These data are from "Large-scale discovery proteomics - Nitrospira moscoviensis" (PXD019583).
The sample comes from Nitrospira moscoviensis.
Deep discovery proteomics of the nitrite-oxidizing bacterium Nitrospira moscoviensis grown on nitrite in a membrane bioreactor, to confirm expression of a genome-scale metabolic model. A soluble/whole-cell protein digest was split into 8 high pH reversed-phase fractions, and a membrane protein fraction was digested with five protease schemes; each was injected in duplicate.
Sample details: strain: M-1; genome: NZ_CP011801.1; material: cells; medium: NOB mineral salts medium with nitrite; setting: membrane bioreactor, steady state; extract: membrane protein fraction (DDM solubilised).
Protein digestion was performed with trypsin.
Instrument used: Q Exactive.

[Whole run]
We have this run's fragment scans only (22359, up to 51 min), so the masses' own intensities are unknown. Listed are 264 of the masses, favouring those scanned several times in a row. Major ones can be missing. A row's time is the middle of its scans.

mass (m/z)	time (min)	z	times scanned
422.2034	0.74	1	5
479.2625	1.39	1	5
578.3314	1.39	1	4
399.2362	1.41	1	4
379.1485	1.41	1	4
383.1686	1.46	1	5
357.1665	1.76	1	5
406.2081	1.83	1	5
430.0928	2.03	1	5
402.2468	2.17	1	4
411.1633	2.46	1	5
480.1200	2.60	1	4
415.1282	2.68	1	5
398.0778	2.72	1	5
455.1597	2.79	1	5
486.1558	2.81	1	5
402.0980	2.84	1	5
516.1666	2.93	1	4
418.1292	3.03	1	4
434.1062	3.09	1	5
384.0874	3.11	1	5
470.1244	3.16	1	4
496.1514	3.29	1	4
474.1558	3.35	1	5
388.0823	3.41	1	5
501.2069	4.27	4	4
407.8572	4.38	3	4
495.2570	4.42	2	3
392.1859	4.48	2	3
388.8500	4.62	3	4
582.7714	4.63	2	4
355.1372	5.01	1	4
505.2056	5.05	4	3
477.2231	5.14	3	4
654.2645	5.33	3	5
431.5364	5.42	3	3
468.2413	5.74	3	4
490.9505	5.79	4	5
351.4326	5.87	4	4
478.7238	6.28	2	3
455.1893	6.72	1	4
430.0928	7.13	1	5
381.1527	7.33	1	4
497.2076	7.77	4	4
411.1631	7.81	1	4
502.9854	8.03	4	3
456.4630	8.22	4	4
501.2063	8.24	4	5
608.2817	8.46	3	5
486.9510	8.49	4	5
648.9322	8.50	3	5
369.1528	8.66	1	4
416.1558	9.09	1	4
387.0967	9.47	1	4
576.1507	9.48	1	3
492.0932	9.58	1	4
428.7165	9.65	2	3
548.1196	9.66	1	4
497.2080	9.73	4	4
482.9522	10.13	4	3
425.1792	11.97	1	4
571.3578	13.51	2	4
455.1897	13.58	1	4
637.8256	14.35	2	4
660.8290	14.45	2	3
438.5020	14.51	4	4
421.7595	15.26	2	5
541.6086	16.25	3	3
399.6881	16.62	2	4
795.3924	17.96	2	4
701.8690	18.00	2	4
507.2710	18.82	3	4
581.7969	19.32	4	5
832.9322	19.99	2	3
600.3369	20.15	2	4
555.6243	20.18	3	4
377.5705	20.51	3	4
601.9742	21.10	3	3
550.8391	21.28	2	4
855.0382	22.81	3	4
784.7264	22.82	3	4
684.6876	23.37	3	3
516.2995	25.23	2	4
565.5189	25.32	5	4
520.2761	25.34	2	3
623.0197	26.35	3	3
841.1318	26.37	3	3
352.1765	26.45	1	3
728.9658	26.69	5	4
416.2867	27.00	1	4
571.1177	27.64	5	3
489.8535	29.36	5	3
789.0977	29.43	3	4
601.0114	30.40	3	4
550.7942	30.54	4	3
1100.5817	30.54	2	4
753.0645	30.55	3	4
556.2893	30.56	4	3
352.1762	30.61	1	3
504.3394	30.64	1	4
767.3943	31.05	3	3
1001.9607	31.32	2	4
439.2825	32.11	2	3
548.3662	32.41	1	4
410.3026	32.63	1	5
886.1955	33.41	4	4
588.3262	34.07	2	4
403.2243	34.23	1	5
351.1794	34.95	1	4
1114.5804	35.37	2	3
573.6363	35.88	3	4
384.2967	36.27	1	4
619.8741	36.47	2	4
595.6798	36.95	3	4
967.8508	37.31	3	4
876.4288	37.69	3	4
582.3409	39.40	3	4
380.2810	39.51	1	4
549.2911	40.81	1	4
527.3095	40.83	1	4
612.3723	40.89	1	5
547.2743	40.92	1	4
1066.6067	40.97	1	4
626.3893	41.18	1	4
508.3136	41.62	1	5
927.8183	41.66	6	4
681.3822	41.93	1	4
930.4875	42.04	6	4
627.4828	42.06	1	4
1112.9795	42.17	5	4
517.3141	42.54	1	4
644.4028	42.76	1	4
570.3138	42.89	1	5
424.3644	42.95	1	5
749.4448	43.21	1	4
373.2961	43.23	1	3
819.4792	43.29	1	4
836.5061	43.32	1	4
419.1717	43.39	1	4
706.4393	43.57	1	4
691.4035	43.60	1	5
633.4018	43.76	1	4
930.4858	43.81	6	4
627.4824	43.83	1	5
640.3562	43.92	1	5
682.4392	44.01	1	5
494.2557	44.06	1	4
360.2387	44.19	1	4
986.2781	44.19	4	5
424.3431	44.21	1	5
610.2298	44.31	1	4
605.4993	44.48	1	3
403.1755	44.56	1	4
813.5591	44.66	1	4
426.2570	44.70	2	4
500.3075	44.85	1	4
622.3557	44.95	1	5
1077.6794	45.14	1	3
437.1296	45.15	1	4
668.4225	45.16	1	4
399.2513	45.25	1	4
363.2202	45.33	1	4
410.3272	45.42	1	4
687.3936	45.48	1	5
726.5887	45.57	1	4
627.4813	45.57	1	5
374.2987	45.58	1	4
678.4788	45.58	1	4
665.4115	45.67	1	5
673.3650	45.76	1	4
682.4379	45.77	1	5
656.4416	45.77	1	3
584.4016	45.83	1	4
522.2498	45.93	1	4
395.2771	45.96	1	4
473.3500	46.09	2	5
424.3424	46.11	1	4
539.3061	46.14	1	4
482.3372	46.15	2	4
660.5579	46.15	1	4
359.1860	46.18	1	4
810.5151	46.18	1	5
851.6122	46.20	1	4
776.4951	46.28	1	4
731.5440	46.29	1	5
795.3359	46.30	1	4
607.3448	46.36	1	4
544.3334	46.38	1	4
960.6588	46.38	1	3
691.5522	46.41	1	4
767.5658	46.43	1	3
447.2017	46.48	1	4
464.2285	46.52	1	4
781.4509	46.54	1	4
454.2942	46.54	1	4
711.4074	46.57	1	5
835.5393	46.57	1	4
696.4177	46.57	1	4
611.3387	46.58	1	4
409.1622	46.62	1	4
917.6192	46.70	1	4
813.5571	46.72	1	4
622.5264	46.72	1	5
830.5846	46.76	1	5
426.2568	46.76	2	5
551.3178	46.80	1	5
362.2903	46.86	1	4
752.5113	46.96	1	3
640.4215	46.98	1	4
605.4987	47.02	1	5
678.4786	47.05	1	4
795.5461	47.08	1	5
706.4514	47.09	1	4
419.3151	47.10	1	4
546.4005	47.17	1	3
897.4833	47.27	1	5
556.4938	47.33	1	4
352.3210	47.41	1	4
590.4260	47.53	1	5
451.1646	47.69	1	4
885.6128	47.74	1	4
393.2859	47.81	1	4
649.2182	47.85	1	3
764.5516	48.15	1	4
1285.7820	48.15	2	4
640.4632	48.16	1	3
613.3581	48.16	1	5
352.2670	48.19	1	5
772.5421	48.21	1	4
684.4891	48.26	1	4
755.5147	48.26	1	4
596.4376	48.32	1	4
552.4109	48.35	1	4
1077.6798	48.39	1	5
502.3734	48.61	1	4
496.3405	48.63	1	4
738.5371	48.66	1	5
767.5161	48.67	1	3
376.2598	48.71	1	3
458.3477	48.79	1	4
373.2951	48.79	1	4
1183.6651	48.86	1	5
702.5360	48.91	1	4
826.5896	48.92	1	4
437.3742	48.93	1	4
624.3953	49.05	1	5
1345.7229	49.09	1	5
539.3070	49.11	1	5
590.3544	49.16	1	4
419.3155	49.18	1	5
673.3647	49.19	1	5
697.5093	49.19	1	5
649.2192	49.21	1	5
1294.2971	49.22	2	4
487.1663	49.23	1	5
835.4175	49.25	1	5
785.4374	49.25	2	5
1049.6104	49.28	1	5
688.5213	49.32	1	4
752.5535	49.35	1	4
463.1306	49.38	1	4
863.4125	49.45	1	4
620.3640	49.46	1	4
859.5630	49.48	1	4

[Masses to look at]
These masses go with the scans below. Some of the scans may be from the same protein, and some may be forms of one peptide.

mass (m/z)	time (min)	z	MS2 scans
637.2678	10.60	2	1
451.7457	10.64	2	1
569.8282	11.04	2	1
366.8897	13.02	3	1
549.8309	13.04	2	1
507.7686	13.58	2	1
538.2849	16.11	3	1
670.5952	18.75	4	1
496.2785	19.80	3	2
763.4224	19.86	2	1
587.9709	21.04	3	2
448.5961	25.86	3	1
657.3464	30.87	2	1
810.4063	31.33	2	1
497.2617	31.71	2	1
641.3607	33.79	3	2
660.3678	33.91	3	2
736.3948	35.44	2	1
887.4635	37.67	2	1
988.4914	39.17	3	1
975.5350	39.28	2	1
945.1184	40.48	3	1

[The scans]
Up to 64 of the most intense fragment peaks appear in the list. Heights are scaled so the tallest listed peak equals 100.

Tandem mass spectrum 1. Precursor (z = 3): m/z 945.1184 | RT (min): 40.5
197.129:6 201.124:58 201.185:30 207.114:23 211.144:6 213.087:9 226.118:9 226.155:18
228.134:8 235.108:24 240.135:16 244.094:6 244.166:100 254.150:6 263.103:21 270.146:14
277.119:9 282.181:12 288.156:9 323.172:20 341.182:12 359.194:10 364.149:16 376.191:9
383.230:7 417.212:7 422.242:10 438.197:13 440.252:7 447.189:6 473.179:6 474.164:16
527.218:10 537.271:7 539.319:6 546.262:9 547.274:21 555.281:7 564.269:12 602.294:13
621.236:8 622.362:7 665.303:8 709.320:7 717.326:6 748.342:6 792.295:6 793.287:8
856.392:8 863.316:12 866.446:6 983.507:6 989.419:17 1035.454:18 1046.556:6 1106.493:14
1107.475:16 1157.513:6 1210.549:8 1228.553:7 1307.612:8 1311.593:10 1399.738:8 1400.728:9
Labelled peaks: 244.166: y2+ +PK | 359.194: y3+ +D | 602.294: y5+ +GW | 1035.454: y9+ | 1106.493: y10+ +A | 201.124: b2+ +TV | 288.156: b3+ +S | 564.269: b5+ +FE | 989.419: b8+ +YFD | 1157.513: b10+ +PA | 1228.553: b11+ +A | 226.155: y2-H2O+ | 341.182: y3-H2O+ | 270.146: b3-H2O+ | 417.212: b4-H2O+ | 546.262: b5-H2O+ | 709.320: b6-H2O+ | 856.392: b7-H2O+ | 1210.549: b11-H2O+ | 1311.593: b12-H2O+ | 207.114: int SF-CO | 213.087: int DP | 228.134: int VAG | 235.108: int SF | 240.135: int PAA | 244.094: int AGD | 263.103: int FD | 277.119: int FE | 364.149: int SFE | 440.252: int PAATV | 473.179: int NGWD | 527.218: int SFEY | 539.319: int PAATVV
Best match: TVSFEYFDPAATVVTVAGDFNGWDPK
P(correct): 90%

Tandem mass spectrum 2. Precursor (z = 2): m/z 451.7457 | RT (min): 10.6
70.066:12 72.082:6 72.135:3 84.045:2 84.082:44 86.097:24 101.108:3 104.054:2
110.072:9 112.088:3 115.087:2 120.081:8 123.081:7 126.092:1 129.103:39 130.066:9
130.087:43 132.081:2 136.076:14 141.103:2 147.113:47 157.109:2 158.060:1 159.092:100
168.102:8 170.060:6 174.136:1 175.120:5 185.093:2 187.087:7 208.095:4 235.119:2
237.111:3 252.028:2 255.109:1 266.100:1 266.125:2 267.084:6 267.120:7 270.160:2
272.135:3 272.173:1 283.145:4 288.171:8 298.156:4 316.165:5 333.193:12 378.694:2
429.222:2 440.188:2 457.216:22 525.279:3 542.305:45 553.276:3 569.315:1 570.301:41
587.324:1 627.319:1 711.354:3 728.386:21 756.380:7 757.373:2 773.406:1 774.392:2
Labelled peaks: 147.113: y1+ +K | 333.193: y2+ +W | 272.135: b2+ +RD | 457.216: b5+ +AGG | 570.301: b6+ +L | 756.380: b7+ +W | 378.694: b7++ | 129.103: y1-H2O+ | 130.087: y1-NH3+ | 316.165: y2-NH3+ | 255.109: b2-NH3+ | 440.188: b5-NH3+ | 553.276: b6-NH3+ | 429.222: a5+ | 542.305: a6+ | 728.386: a7+ | 84.082: K-NH3 immonium | 86.097: L/I immonium | 101.108: K immonium | 112.088: R-NH3 immonium | 159.092: W immonium
Best match: RDAGGLWK
P(correct): 95%

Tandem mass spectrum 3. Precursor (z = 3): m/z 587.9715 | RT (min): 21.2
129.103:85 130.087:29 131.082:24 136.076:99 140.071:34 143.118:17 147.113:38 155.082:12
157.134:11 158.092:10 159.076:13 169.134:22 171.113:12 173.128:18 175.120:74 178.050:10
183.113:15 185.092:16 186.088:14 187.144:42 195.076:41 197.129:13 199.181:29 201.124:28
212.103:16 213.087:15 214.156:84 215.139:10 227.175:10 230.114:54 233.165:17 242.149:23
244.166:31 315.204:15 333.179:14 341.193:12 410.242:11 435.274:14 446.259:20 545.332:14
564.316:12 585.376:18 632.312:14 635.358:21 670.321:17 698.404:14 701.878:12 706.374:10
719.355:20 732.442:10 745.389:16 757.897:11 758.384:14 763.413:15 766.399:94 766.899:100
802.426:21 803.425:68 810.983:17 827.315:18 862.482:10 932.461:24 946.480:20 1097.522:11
Labelled peaks: -
Best match: not identified

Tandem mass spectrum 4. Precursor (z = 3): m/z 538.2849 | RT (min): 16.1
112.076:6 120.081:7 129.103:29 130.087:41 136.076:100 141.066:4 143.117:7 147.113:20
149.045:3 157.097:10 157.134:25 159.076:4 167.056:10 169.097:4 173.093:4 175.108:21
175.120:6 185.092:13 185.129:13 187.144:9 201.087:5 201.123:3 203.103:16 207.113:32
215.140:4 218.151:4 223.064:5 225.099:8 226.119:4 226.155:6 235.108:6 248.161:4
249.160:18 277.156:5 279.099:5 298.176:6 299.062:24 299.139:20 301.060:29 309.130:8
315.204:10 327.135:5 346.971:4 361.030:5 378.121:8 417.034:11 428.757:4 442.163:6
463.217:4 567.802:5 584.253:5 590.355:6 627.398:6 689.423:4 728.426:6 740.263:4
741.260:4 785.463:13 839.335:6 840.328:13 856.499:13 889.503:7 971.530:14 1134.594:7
Labelled peaks: 147.113: y1+ +K | 218.151: y2+ +A | 315.204: y3+ +P | 627.398: y6+ +GRV | 785.463: y8+ +GT | 856.499: y9+ +A | 428.757: y9++ | 971.530: y10+ +D | 1134.594: y11+ +Y | 567.802: y11++ | 203.103: b2+ +TT | 129.103: y1-H2O+ | 130.087: y1-NH3+ | 201.123: y2-NH3+ | 185.092: b2-H2O+ | 298.176: b3-H2O+ | 175.108: a2+ | 141.066: int GT-H2O | 159.076: int GT | 169.097: int PA | 187.144: int TI-CO | 215.140: int TI | 249.160: int IY-CO | 277.156: int IY | 279.099: int YD | 299.139: int YY-CO | 327.135: int YY | 442.163: int YYD | 136.076: Y immonium
Best match: TTIYYDAGTGRVPAK
P(correct): 99%

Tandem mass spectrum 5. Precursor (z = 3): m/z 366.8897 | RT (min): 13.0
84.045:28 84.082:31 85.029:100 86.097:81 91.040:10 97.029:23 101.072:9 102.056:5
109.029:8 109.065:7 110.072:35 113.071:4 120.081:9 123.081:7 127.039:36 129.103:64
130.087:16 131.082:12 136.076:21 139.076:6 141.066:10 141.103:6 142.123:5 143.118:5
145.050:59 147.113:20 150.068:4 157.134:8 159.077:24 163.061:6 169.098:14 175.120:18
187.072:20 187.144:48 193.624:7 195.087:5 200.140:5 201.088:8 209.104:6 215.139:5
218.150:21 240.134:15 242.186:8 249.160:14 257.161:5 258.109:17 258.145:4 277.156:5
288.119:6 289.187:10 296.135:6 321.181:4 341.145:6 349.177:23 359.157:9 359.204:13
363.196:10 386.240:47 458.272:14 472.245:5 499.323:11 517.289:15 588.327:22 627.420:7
Labelled peaks: 147.113: y1+ +K | 218.150: y2+ +A | 289.187: y3+ +A | 386.240: y4+ +P | 193.624: y4++ | 499.323: y5+ +I | 627.420: y6+ +K | 159.077: b2+ +TG | 288.119: b3+ +E | 359.157: b4+ +A | 472.245: b5+ +L | 129.103: y1-H2O+ | 130.087: y1-NH3+ | 200.140: y2-H2O+ | 141.066: b2-H2O+ | 341.145: b4-H2O+ | 131.082: a2+ | 240.134: int PAA | 258.109: int GEA | 84.045: E-H2O immonium | 84.082: K-NH3 immonium | 86.097: L/I immonium | 102.056: E immonium
Best match: TGEALKIPAAK
P(correct): 99%

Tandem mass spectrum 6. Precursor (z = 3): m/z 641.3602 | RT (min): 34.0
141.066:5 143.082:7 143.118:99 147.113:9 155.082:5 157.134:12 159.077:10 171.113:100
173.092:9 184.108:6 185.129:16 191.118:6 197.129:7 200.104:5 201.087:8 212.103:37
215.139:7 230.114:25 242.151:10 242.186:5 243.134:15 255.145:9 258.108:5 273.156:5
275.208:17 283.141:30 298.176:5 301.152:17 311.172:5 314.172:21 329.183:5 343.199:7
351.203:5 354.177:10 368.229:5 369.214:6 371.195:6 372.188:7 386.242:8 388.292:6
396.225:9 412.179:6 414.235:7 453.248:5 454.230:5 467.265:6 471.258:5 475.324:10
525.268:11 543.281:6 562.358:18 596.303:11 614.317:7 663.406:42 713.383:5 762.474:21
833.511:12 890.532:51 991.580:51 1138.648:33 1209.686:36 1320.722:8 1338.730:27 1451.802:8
Labelled peaks: 147.113: y1+ +K | 275.208: y2+ +K | 388.292: y3+ +L | 475.324: y4+ +S | 562.358: y5+ +S | 663.406: y6+ +T | 762.474: y7+ +V | 833.511: y8+ +A | 890.532: y9+ +G | 991.580: y10+ +T | 1138.648: y11+ +F | 1209.686: y12+ +A | 1338.730: y13+ +E | 1451.802: y14+ +L | 171.113: b2+ +VA | 242.151: b3+ +A | 471.258: b6+ +GTA | 713.383: b8+ +LE | 1320.722: y13-H2O+ | 453.248: b6-H2O+ | 143.118: a2+ | 141.066: int GT-H2O | 143.082: int AA | 155.082: int TA-H2O | 157.134: int AL-CO | 159.077: int GT | 173.092: int TA | 185.129: int AL | 200.104: int AAG | 201.087: int EA | 212.103: int AGT-H2O | 215.139: int LE-CO | 230.114: int AGT | 242.186: int LK | 243.134: int LE | 301.152: int AAGT | 314.172: int ALE | 329.183: int TGAV | 343.199: int GTAL
Best match: VAAGTALEAFTGAVTSSLKK
P(correct): 99%

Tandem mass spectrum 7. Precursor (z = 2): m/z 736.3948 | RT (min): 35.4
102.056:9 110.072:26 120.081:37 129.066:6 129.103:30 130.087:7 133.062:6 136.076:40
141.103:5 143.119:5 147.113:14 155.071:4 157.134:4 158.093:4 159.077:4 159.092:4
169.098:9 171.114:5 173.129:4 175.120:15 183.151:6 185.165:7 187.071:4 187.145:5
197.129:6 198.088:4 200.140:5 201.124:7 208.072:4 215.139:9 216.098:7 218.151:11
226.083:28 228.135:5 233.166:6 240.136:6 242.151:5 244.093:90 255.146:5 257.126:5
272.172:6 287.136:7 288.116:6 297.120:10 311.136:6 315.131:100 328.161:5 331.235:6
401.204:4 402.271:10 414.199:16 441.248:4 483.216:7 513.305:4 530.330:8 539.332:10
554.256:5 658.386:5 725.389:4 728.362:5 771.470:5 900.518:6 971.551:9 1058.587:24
Labelled peaks: 147.113: y1+ +K | 218.151: y2+ +A | 331.235: y3+ +L | 402.271: y4+ +A | 530.330: y5+ +Q | 658.386: y6+ +Q | 771.470: y7+ +I | 900.518: y8+ +E | 971.551: y9+ +A | 1058.587: y10+ +S | 244.093: b2+ +(+27.99)-SQ | 315.131: b3+ +A | 414.199: b4+ +V | 129.103: y1-H2O+ | 130.087: y1-NH3+ | 200.140: y2-H2O+ | 201.124: y2-NH3+ | 513.305: y5-NH3+ | 226.083: b2-H2O+ | 297.120: b3-H2O+ | 483.216: b5-H2O+ | 554.256: b6-H2O+ | 216.098: a2+ | 287.136: a3+ | 143.119: int AV-CO | 159.077: int SA | 171.114: int AV | 242.151: int IQ | 257.126: int QQ | 328.161: int QQA | 401.204: int SAEI | 441.248: int IQQA | 102.056: E immonium
Best match: (+27.99)-SQAVSAEIQQALAK
P(correct): 90%

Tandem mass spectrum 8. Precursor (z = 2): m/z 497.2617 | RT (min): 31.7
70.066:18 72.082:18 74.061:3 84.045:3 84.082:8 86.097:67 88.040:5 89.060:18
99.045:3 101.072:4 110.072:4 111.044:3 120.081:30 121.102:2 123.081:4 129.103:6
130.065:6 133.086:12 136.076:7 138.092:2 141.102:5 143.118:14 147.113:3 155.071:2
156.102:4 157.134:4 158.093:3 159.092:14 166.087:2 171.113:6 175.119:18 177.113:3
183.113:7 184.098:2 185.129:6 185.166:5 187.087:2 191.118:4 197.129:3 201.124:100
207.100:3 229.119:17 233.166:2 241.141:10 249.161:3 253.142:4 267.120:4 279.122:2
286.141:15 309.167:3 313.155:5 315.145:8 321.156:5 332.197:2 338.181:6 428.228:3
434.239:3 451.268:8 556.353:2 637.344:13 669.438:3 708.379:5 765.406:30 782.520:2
Labelled peaks: 175.119: y1+ +R | 338.181: y2+ +Y | 451.268: y3+ +L | 637.344: y4+ +W | 708.379: y5+ +A | 765.406: y6+ +G | 229.119: b2+ +DL | 286.141: b3+ +G | 158.093: y1-NH3+ | 321.156: y2-NH3+ | 434.239: y3-NH3+ | 88.040: a1+ | 201.124: a2+ | 143.118: int LG-CO | 171.113: int LG | 315.145: int GAW | 428.228: int LGAW | 86.097: L/I immonium | 136.076: Y immonium | 159.092: W immonium
Best match: DLGAWLYR
P(correct): 99%

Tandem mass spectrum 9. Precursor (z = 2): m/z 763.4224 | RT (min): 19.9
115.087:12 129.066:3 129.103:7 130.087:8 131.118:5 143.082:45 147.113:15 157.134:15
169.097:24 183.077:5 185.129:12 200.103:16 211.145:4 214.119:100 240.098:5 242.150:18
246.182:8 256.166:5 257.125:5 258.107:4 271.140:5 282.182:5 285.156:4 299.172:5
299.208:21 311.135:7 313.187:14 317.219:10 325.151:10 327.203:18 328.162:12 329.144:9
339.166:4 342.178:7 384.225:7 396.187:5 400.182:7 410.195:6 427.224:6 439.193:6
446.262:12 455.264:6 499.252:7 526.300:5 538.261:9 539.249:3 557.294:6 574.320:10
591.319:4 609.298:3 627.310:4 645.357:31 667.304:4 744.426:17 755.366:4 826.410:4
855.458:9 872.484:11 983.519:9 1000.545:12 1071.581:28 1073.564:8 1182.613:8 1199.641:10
Labelled peaks: 147.113: y1+ +K | 246.182: y2+ +V | 317.219: y3+ +A | 446.262: y4+ +E | 574.320: y5+ +Q | 645.357: y6+ +A | 744.426: y7+ +V | 872.484: y8+ +Q | 1000.545: y9+ +Q | 1071.581: y10+ +A | 1199.641: y11+ +Q | 143.082: b2+ +AA | 214.119: b3+ +A | 327.203: b4+ +L | 455.264: b5+ +Q | 526.300: b6+ +A | 129.103: y1-H2O+ | 130.087: y1-NH3+ | 299.208: y3-H2O+ | 557.294: y5-NH3+ | 855.458: y8-NH3+ | 983.519: y9-NH3+ | 1182.613: y11-NH3+ | 591.319: y11-H2O++ | 115.087: a2+ | 157.134: int AL-CO | 185.129: int AL | 200.103: int QA | 240.098: int QE-H2O | 242.150: int LQ | 256.166: int AAL | 257.125: int QQ | 258.107: int QE | 299.172: int QVA | 311.135: int AQE-H2O | 313.187: int ALQ | 328.162: int QAQ | 329.144: int AQE | 384.225: int AALQ | 400.182: int AQEA
Best match: AAALQAQQVAQEAVK
P(correct): 99%

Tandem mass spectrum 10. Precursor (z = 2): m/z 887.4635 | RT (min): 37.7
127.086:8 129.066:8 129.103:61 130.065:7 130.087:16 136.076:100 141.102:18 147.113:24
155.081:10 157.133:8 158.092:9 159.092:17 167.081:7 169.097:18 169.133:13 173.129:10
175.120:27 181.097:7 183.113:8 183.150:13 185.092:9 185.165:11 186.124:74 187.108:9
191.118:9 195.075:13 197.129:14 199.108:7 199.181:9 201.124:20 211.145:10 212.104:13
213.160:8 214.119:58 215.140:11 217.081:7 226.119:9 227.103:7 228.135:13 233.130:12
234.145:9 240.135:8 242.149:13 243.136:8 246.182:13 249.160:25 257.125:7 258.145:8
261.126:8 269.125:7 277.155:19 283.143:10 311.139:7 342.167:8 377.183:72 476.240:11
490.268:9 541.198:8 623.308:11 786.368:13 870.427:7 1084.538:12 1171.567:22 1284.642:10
Labelled peaks: 147.113: y1+ +K | 246.182: y2+ +V | 476.240: y4+ +DD | 623.308: y5+ +F | 786.368: y6+ +Y | 1084.538: y9+ +GLQ | 1171.567: y10+ +S | 1284.642: y11+ +I | 214.119: b2+ +NV | 377.183: b3+ +Y | 490.268: b4+ +L | 129.103: y1-H2O+ | 130.087: y1-NH3+ | 186.124: a2+ | 173.129: int IS-CO | 183.113: int IS-H2O | 201.124: int IS | 240.135: int ISG-H2O | 242.149: int LQ | 249.160: int YL-CO | 258.145: int ISG | 277.155: int YL | 283.143: int YF-CO | 311.139: int YF | 541.198: int YFDD | 136.076: Y immonium
Best match: NVYLISGLQYFDDVK
P(correct): 99%

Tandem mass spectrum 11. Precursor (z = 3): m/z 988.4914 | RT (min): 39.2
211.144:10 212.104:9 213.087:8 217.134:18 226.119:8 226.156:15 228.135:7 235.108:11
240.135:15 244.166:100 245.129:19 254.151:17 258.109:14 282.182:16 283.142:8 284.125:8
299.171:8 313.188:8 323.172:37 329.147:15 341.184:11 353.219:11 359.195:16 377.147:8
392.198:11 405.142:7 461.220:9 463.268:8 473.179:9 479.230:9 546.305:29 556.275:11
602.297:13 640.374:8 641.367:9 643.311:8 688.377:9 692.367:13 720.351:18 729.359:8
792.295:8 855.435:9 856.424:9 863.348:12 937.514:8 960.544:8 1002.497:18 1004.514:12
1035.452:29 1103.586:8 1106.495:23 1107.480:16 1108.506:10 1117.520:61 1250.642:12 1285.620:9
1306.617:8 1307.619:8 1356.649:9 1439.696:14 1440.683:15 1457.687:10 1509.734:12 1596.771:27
Labelled peaks: 244.166: y2+ +PK | 359.195: y3+ +D | 602.297: y5+ +GW | 1035.452: y9+ | 1106.495: y10+ +A | 1306.617: y12+ +TV | 692.367: b6+ | 855.435: b7+ +Y | 1002.497: b8+ +F | 1117.520: b9+ +D | 1285.620: b11+ +PA | 643.311: b11++ | 1356.649: b12+ +A | 1457.687: b13+ +T | 729.359: b13++ | 226.156: y2-H2O+ | 341.184: y3-H2O+ | 1439.696: b13-H2O+ | 1440.683: b13-NH3+ | 720.351: b13-H2O++ | 213.087: int DP | 228.135: int VAG | 235.108: int SF | 240.135: int PAA | 284.125: int DPA | 377.147: int DFN | 473.179: int NGWD | 1307.619: y12+ M+1
Best match: KTVSFEYFDPAATVVTVAGDFNGWDPK via the M+2 peak
P(correct): 99%

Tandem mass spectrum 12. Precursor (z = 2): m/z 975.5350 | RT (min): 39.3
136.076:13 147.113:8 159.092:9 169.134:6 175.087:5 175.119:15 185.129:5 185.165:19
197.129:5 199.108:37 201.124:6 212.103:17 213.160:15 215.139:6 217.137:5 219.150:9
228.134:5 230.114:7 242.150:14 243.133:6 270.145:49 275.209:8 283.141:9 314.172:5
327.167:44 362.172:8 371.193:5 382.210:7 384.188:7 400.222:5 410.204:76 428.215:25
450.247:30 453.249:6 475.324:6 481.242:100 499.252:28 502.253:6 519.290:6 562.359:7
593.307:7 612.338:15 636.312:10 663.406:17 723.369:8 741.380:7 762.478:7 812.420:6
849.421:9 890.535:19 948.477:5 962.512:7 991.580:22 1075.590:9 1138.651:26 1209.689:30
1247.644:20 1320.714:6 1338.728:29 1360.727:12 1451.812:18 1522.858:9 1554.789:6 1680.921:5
Compared with scan 6, this peptide measures about 28.00 Da heavier. Shared peaks include scan 6's y6+, y7+, y9+, y10+, y11+, y12+, y13+ and y14+. Moved by the same mass: scan 6's b2+ to 199.108, b3+ to 270.145, b6+ to 499.252, b8+ to 741.380.
Labelled peaks: 147.113: y1+ +K | 275.209: y2+ +K | 475.324: y4+ +SL | 562.359: y5+ +S | 663.406: y6+ +T | 762.478: y7+ +V | 890.535: y9+ +GA | 991.580: y10+ +T | 1138.651: y11+ +F | 1209.689: y12+ +A | 1338.728: y13+ +E | 1451.812: y14+ +L | 1522.858: y15+ +A | 1680.921: y17+ +GT | 199.108: b2+ +(+27.99)-VA | 270.145: b3+ +A | 327.167: b4+ +G | 428.215: b5+ +T | 499.252: b6+ +A | 612.338: b7+ +L | 741.380: b8+ +E | 812.420: b9+ +A | 1320.714: y13-H2O+ | 410.204: b5-H2O+ | 481.242: b6-H2O+ | 723.369: b8-H2O+ | 242.150: a3+ | 400.222: a5+ | 185.129: int AL | 201.124: int VT | 212.103: int AGT-H2O | 215.139: int LE-CO | 228.134: int GAV | 230.114: int AGT | 243.133: int LE | 314.172: int ALE
Best match: (+27.99)-VAAGTALEAFTGAVTSSLKK
P(correct): 90%

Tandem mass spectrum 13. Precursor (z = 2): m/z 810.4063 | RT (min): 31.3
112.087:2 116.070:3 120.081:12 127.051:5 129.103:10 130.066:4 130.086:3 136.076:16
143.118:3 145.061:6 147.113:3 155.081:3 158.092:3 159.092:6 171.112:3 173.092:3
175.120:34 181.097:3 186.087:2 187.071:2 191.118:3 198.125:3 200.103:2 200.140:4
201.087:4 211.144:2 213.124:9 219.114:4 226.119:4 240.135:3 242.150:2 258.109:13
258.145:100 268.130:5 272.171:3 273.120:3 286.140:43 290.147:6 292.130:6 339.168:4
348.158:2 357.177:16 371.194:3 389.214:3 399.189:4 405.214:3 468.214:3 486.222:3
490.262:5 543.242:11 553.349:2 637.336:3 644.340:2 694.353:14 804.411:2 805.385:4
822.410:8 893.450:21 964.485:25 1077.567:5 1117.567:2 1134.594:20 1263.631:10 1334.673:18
Labelled peaks: -
Best match: unassigned

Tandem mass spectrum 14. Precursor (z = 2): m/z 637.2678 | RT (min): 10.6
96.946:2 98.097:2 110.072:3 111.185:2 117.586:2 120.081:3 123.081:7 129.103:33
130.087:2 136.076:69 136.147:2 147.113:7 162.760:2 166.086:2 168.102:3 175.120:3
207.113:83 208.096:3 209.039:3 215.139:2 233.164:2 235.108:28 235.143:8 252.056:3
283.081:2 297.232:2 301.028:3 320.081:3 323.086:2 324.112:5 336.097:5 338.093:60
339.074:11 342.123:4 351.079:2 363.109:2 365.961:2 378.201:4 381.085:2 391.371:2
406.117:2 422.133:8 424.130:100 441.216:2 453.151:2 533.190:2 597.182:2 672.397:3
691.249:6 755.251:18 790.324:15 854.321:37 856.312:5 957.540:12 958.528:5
Labelled peaks: -
Best match: no confident match

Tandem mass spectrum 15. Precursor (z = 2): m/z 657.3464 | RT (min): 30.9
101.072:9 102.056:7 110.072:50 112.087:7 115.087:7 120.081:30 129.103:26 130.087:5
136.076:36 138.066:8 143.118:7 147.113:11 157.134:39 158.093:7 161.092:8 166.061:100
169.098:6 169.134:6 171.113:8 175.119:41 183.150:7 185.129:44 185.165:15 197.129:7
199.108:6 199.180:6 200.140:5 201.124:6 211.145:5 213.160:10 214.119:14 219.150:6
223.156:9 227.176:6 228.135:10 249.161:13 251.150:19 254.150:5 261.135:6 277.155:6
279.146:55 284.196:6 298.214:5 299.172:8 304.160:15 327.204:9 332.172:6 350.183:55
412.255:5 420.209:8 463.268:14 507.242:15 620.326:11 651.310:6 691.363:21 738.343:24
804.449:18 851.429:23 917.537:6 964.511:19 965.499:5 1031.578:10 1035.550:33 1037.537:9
Labelled peaks: 175.119: y1+ +R | 304.160: y2+ +E | 651.310: y5+ +FAE | 738.343: y6+ +S | 851.429: y7+ +I | 964.511: y8+ +L | 1035.550: y9+ +A | 166.061: b1+ +(+27.99)-H | 279.146: b2+ +I | 350.183: b3+ +A | 463.268: b4+ +L | 158.093: y1-NH3+ | 261.135: b2-H2O+ | 332.172: b3-H2O+ | 138.066: a1+ | 251.150: a2+ | 157.134: int IA-CO | 185.129: int IA | 199.180: int LI-CO | 201.124: int IS | 227.176: int LI | 298.214: int IAL | 102.056: E immonium | 110.072: H immonium | 112.087: R-NH3 immonium | 120.081: F immonium
Best match: (+27.99)-HIALISFAEER
P(correct): 85%
Not ruled out: other (15%)

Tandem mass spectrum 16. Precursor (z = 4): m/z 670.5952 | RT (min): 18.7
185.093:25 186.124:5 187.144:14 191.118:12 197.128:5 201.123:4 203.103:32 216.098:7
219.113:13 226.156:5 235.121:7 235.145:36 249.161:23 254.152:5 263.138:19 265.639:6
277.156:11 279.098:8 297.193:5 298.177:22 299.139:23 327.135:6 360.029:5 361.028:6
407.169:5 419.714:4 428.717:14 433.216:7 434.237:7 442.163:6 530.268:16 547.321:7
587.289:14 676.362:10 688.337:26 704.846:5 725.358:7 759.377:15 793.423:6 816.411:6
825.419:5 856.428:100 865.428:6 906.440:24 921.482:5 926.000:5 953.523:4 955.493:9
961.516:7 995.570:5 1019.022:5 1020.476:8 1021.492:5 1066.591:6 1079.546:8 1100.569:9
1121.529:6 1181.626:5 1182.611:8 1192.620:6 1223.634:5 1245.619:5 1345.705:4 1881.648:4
Labelled peaks: 433.216: y5+ | 530.268: y6+ +P | 265.639: y6++ | 587.289: y7+ +G | 688.337: y8+ +T | 759.377: y9+ +A | 856.428: y10+ +P | 428.717: y10++ | 955.493: y11+ +V | 926.000: y20++ | 961.516: y21++ +A | 1019.022: y22++ +D | 1100.569: y23++ +Y | 203.103: b2+ +TT | 816.411: b25+++ | 419.714: y10-H2O++ | 185.093: b2-H2O+ | 298.177: b3-H2O+ | 725.358: b14-NH3++ | 197.128: int VP | 216.098: int GTG | 249.161: int IY-CO | 277.156: int IY | 279.098: int YD | 297.193: int PAK | 299.139: int YY-CO | 327.135: int YY | 442.163: int YYD
Best match: TTIYYDAGTGRVPAKEVPATGPSGGGR via the M+1 peak
P(correct): 99%

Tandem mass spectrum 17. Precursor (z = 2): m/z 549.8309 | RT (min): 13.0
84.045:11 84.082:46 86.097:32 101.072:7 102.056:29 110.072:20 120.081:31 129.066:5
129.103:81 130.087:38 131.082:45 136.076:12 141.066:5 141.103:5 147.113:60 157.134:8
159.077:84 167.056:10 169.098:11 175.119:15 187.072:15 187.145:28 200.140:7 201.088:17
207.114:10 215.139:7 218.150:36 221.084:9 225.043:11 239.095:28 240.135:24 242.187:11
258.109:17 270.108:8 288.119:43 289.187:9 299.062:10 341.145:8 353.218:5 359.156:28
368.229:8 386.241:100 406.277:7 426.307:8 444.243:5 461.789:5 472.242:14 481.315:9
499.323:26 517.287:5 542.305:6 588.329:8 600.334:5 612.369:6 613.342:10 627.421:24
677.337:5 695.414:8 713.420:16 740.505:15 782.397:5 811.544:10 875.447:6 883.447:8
Same neutral mass as scan 5, in a different charge state and at about the same time. Recurring here: scan 5's b4+, b5+, y1+, y2+, y3+, y4+, y5+ and y6+.
Labelled peaks: 147.113: y1+ +K | 218.150: y2+ +A | 289.187: y3+ +A | 386.241: y4+ +P | 499.323: y5+ +I | 627.421: y6+ +K | 740.505: y7+ +L | 811.544: y8+ +A | 406.277: y8++ | 159.077: b2+ +TG | 288.119: b3+ +E | 359.156: b4+ +A | 472.242: b5+ +L | 600.334: b6+ +K | 713.420: b7+ +I | 129.103: y1-H2O+ | 130.087: y1-NH3+ | 200.140: y2-H2O+ | 368.229: y4-H2O+ | 461.789: y9-H2O++ | 141.066: b2-H2O+ | 270.108: b3-H2O+ | 341.145: b4-H2O+ | 695.414: b7-H2O+ | 131.082: a2+ | 444.243: a5+ | 141.103: int PA-CO | 169.098: int PA | 187.072: int GE | 201.088: int EA | 240.135: int PAA | 242.187: int LK | 258.109: int GEA | 353.218: int IPAA | 426.307: int ALKI | 84.045: E-H2O immonium | 84.082: K-NH3 immonium | 86.097: L/I immonium | 102.056: E immonium
Best match: TGEALKIPAAK
P(correct): 99%

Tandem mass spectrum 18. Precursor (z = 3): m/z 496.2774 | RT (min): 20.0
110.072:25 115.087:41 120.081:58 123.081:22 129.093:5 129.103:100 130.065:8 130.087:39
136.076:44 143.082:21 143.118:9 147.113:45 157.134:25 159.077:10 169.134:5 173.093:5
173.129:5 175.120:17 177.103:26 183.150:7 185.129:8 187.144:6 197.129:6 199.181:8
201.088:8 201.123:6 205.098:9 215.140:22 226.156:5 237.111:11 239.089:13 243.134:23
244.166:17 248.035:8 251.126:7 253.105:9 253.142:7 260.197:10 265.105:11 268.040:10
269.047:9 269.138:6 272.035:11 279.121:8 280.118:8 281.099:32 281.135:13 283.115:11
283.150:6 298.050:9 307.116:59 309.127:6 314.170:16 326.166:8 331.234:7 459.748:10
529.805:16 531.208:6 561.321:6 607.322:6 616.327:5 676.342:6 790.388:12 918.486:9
Labelled peaks: 147.113: y1+ +K | 260.197: y2+ +L | 331.234: y3+ +A | 561.321: y5+ +TE | 676.342: y6+ +D | 790.388: y7+ +N | 918.486: y8+ +K | 459.748: y8++ | 616.327: y11++ +EAI | 143.082: b2+ +AA | 129.103: y1-H2O+ | 130.087: y1-NH3+ | 607.322: y11-H2O++ | 115.087: a2+ | 314.170: int ALE
Best match: AALEAIKNDTEALK
P(correct): 99%

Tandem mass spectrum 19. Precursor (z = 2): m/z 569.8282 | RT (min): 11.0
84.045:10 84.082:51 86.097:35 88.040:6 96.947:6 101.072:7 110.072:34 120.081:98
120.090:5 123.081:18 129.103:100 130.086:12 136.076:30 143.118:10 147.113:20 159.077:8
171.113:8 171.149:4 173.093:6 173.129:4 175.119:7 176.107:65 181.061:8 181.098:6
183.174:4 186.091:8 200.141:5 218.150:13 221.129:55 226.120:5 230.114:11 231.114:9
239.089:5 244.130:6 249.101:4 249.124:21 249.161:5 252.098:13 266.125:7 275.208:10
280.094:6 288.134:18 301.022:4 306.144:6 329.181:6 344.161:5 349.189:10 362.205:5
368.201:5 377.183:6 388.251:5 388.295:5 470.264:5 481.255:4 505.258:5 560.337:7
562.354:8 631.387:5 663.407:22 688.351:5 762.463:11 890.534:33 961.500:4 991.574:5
Compared with scan 6, this peptide measures about 783.42 Da lighter. The peaks in common include that scan's y1+, y2+, y3+, y5+, y6+, y7+, y9+ and y10+.
Labelled peaks: 147.113: y1+ +K | 275.208: y2+ +K | 388.295: y3+ +L | 562.354: y5+ +SS | 663.407: y6+ +T | 762.463: y7+ +V | 890.534: y9+ +GA | 991.574: y10+ +T | 249.124: b2+ +FT | 306.144: b3+ +G | 377.183: b4+ +A | 129.103: y1-H2O+ | 130.086: y1-NH3+ | 231.114: b2-H2O+ | 288.134: b3-H2O+ | 221.129: a2+ | 349.189: a4+ | 143.118: int AV-CO | 159.077: int TG | 171.113: int AV | 230.114: int TGA | 329.181: int TGAV | 84.082: K-NH3 immonium | 86.097: L/I immonium | 120.081: F immonium
Best match: FTGAVTSSLKK
P(correct): 99%

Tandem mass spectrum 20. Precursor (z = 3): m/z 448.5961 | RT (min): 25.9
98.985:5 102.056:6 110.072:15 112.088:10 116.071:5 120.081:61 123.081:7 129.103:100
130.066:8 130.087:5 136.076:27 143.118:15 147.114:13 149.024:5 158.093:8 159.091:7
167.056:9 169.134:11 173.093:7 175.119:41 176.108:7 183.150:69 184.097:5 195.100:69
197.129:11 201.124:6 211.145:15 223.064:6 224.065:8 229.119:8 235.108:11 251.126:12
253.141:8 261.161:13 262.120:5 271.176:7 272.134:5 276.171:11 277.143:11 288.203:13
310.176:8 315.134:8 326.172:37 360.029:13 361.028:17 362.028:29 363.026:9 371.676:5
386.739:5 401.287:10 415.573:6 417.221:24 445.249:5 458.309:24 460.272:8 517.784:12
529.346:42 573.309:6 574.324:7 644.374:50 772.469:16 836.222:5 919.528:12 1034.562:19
Labelled peaks: 175.119: y1+ +R | 288.203: y2+ +L | 401.287: y3+ +L | 458.309: y4+ +G | 529.346: y5+ +A | 644.374: y6+ +D | 772.469: y7+ +K | 386.739: y7++ | 919.528: y8+ +F | 460.272: y8++ | 1034.562: y9+ +D | 517.784: y9++ | 574.324: y10++ +I | 415.573: y11+++ +P | 197.129: b2+ +VP | 158.093: y1-NH3+ | 271.176: y2-NH3+ | 169.134: a2+ | 326.172: int PID | 112.088: R-NH3 immonium | 120.081: F immonium
Best match: VPIDFKDAGLLR
P(correct): 99%

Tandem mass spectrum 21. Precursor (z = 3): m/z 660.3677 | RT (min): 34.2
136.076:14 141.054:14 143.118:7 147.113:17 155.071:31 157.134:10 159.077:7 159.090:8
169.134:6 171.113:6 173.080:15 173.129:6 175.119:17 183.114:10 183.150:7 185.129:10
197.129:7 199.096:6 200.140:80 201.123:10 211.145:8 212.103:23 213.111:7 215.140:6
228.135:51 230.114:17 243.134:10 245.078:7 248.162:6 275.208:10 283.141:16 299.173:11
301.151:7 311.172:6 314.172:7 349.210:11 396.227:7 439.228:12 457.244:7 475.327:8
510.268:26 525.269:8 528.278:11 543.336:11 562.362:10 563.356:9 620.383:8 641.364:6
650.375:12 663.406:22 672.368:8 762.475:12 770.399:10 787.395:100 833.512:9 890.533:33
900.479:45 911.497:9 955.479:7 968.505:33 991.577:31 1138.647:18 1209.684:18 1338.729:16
Compared with scan 6, the neutral mass is about 57.02 Da heavier. Shared peaks include that scan's y6+, y7+, y8+, y9+, y10+, y11+, y12+ and y13+. Moved by the same mass: scan 6's b2+ to 228.135, b3+ to 299.173, b6+ to 528.278, b8+ to 770.399.
Labelled peaks: 147.113: y1+ +K | 275.208: y2+ +K | 475.327: y4+ +SL | 562.362: y5+ +S | 663.406: y6+ +T | 762.475: y7+ +V | 833.512: y8+ +A | 890.533: y9+ +G | 991.577: y10+ +T | 1138.647: y11+ +F | 1209.684: y12+ +A | 1338.729: y13+ +E | 228.135: b2+ +(+57.02)-VA | 299.173: b3+ +A | 457.244: b5+ +GT | 528.278: b6+ +A | 641.364: b7+ +L | 770.399: b8+ +E | 439.228: b5-H2O+ | 510.268: b6-H2O+ | 200.140: a2+ | 143.118: int AV-CO | 157.134: int AL-CO | 159.077: int GT | 171.113: int AV | 173.129: int VT-CO | 183.114: int VT-H2O | 185.129: int AL | 201.123: int VT | 212.103: int AGT-H2O | 215.140: int LE-CO | 230.114: int AGT | 243.134: int LE | 301.151: int AAGT | 314.172: int ALE
Best match: (+57.02)-VAAGTALEAFTGAVTSSLKK
P(correct): 70%
Not ruled out: other (30%)

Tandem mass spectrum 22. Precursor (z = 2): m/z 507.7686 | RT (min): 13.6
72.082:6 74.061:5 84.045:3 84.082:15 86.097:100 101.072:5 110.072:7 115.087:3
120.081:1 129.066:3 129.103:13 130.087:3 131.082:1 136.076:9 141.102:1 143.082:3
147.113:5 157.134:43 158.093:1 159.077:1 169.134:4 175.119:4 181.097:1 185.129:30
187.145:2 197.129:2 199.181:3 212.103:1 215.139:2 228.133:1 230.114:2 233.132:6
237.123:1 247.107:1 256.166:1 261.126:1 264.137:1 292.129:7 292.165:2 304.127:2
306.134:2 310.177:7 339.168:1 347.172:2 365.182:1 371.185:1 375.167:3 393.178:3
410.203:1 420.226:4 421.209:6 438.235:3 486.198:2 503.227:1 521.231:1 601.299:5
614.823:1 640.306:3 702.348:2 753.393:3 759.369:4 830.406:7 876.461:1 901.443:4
Labelled peaks: 147.113: y1+ +K | 310.177: y2+ +Y | 438.235: y3+ +Q | 601.299: y4+ +Y | 702.348: y5+ +T | 759.369: y6+ +G | 830.406: y7+ +A | 901.443: y8+ +A | 185.129: b2+ +LA | 256.166: b3+ +A | 129.103: y1-H2O+ | 130.087: y1-NH3+ | 292.165: y2-H2O+ | 420.226: y3-H2O+ | 421.209: y3-NH3+ | 371.185: y6-H2O++ | 157.134: a2+ | 115.087: int AA-CO | 129.066: int AG | 131.082: int GT-CO | 143.082: int AA | 159.077: int GT | 212.103: int AGT-H2O | 230.114: int AGT | 264.137: int YQ-CO | 292.129: int YQ | 375.167: int TYQ-H2O | 393.178: int TYQ | 74.061: T immonium | 84.045: Q-NH3 immonium | 84.082: K-NH3 immonium | 86.097: L/I immonium | 101.072: Q immonium | 136.076: Y immonium
Best match: LAAGTYQYK
P(correct): 99%

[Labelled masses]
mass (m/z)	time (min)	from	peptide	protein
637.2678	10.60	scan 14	no label	-
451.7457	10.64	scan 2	RDAGGLWK	CBM20 domain-containing protein (A0A0K2GH50)
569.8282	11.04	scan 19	FTGAVTSSLKK	hupB
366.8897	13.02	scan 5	TGEALKIPAAK	hupB
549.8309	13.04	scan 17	TGEALKIPAAK	hupB
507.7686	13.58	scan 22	LAAGTYQYK	CBM20 domain-containing protein (A0A0K2GH50)
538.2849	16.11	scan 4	TTIYYDAGTGRVPAK	Uncharacterized protein (A0A0K2GI88)
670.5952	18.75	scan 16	TTIYYDAGTGRVPAKEVPATGPSGGGR via the M+1 peak	Uncharacterized protein (A0A0K2GI88)
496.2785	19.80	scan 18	AALEAIKNDTEALK	DUF4398 domain-containing protein (A0A0K2G6Y9)
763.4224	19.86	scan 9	AAALQAQQVAQEAVK	DUF4398 domain-containing protein (A0A0K2G6Y9)
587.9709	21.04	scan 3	no label	-
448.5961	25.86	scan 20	VPIDFKDAGLLR	rpsR
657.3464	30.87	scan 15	(+27.99)-HIALISFAEER	rpsR
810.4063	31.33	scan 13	no label	-
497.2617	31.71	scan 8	DLGAWLYR	ATP-binding protein (A0A0K2G8N2)
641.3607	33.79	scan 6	VAAGTALEAFTGAVTSSLKK	hupB
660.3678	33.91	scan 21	(+57.02)-VAAGTALEAFTGAVTSSLKK (uncertain)	hupB, if the peptide is right
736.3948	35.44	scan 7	(+27.99)-SQAVSAEIQQALAK	DUF4398 domain-containing protein (A0A0K2G6Y9)
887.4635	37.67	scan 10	NVYLISGLQYFDDVK	Uncharacterized protein (A0A0K2G9G9)
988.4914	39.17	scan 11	KTVSFEYFDPAATVVTVAGDFNGWDPK via the M+2 peak	CBM20 domain-containing protein (A0A0K2GH50)
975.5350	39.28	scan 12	(+27.99)-VAAGTALEAFTGAVTSSLKK	hupB
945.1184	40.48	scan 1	TVSFEYFDPAATVVTVAGDFNGWDPK	CBM20 domain-containing protein (A0A0K2GH50)

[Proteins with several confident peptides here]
- Scans 1, 2, 11 and 22: 4 peptides of CBM20 domain-containing protein (NITMOv2_3879, A0A0K2GH50). These scans cover residues 14-40, 46-53 and 58-66 of its 98 residues.
- Scans 4 and 16: 2 peptides of Uncharacterized protein (NITMOv2_4307, A0A0K2GI88). These scans cover residues 106-132 of its 167 residues.
- Scans 5, 6, 12, 17 and 19: 3 peptides of HU, DNA-binding transcriptional regulator, beta subunit (hupB, A0A0K2G735). These scans cover residues 19-38 and 65-75 of its 90 residues. Scan 21 may belong here too.
- Scans 7, 9 and 18: 3 peptides of DUF4398 domain-containing protein (NITMOv2_0279, A0A0K2G6Y9). These scans cover residues 109-123, 139-152 and 181-194 of its 206 residues.
- Scans 15 and 20: 2 peptides of Small ribosomal subunit protein bS18 (rpsR, A0A0K2G8B0). These scans cover residues 25-36 and 70-80 of its 80 residues.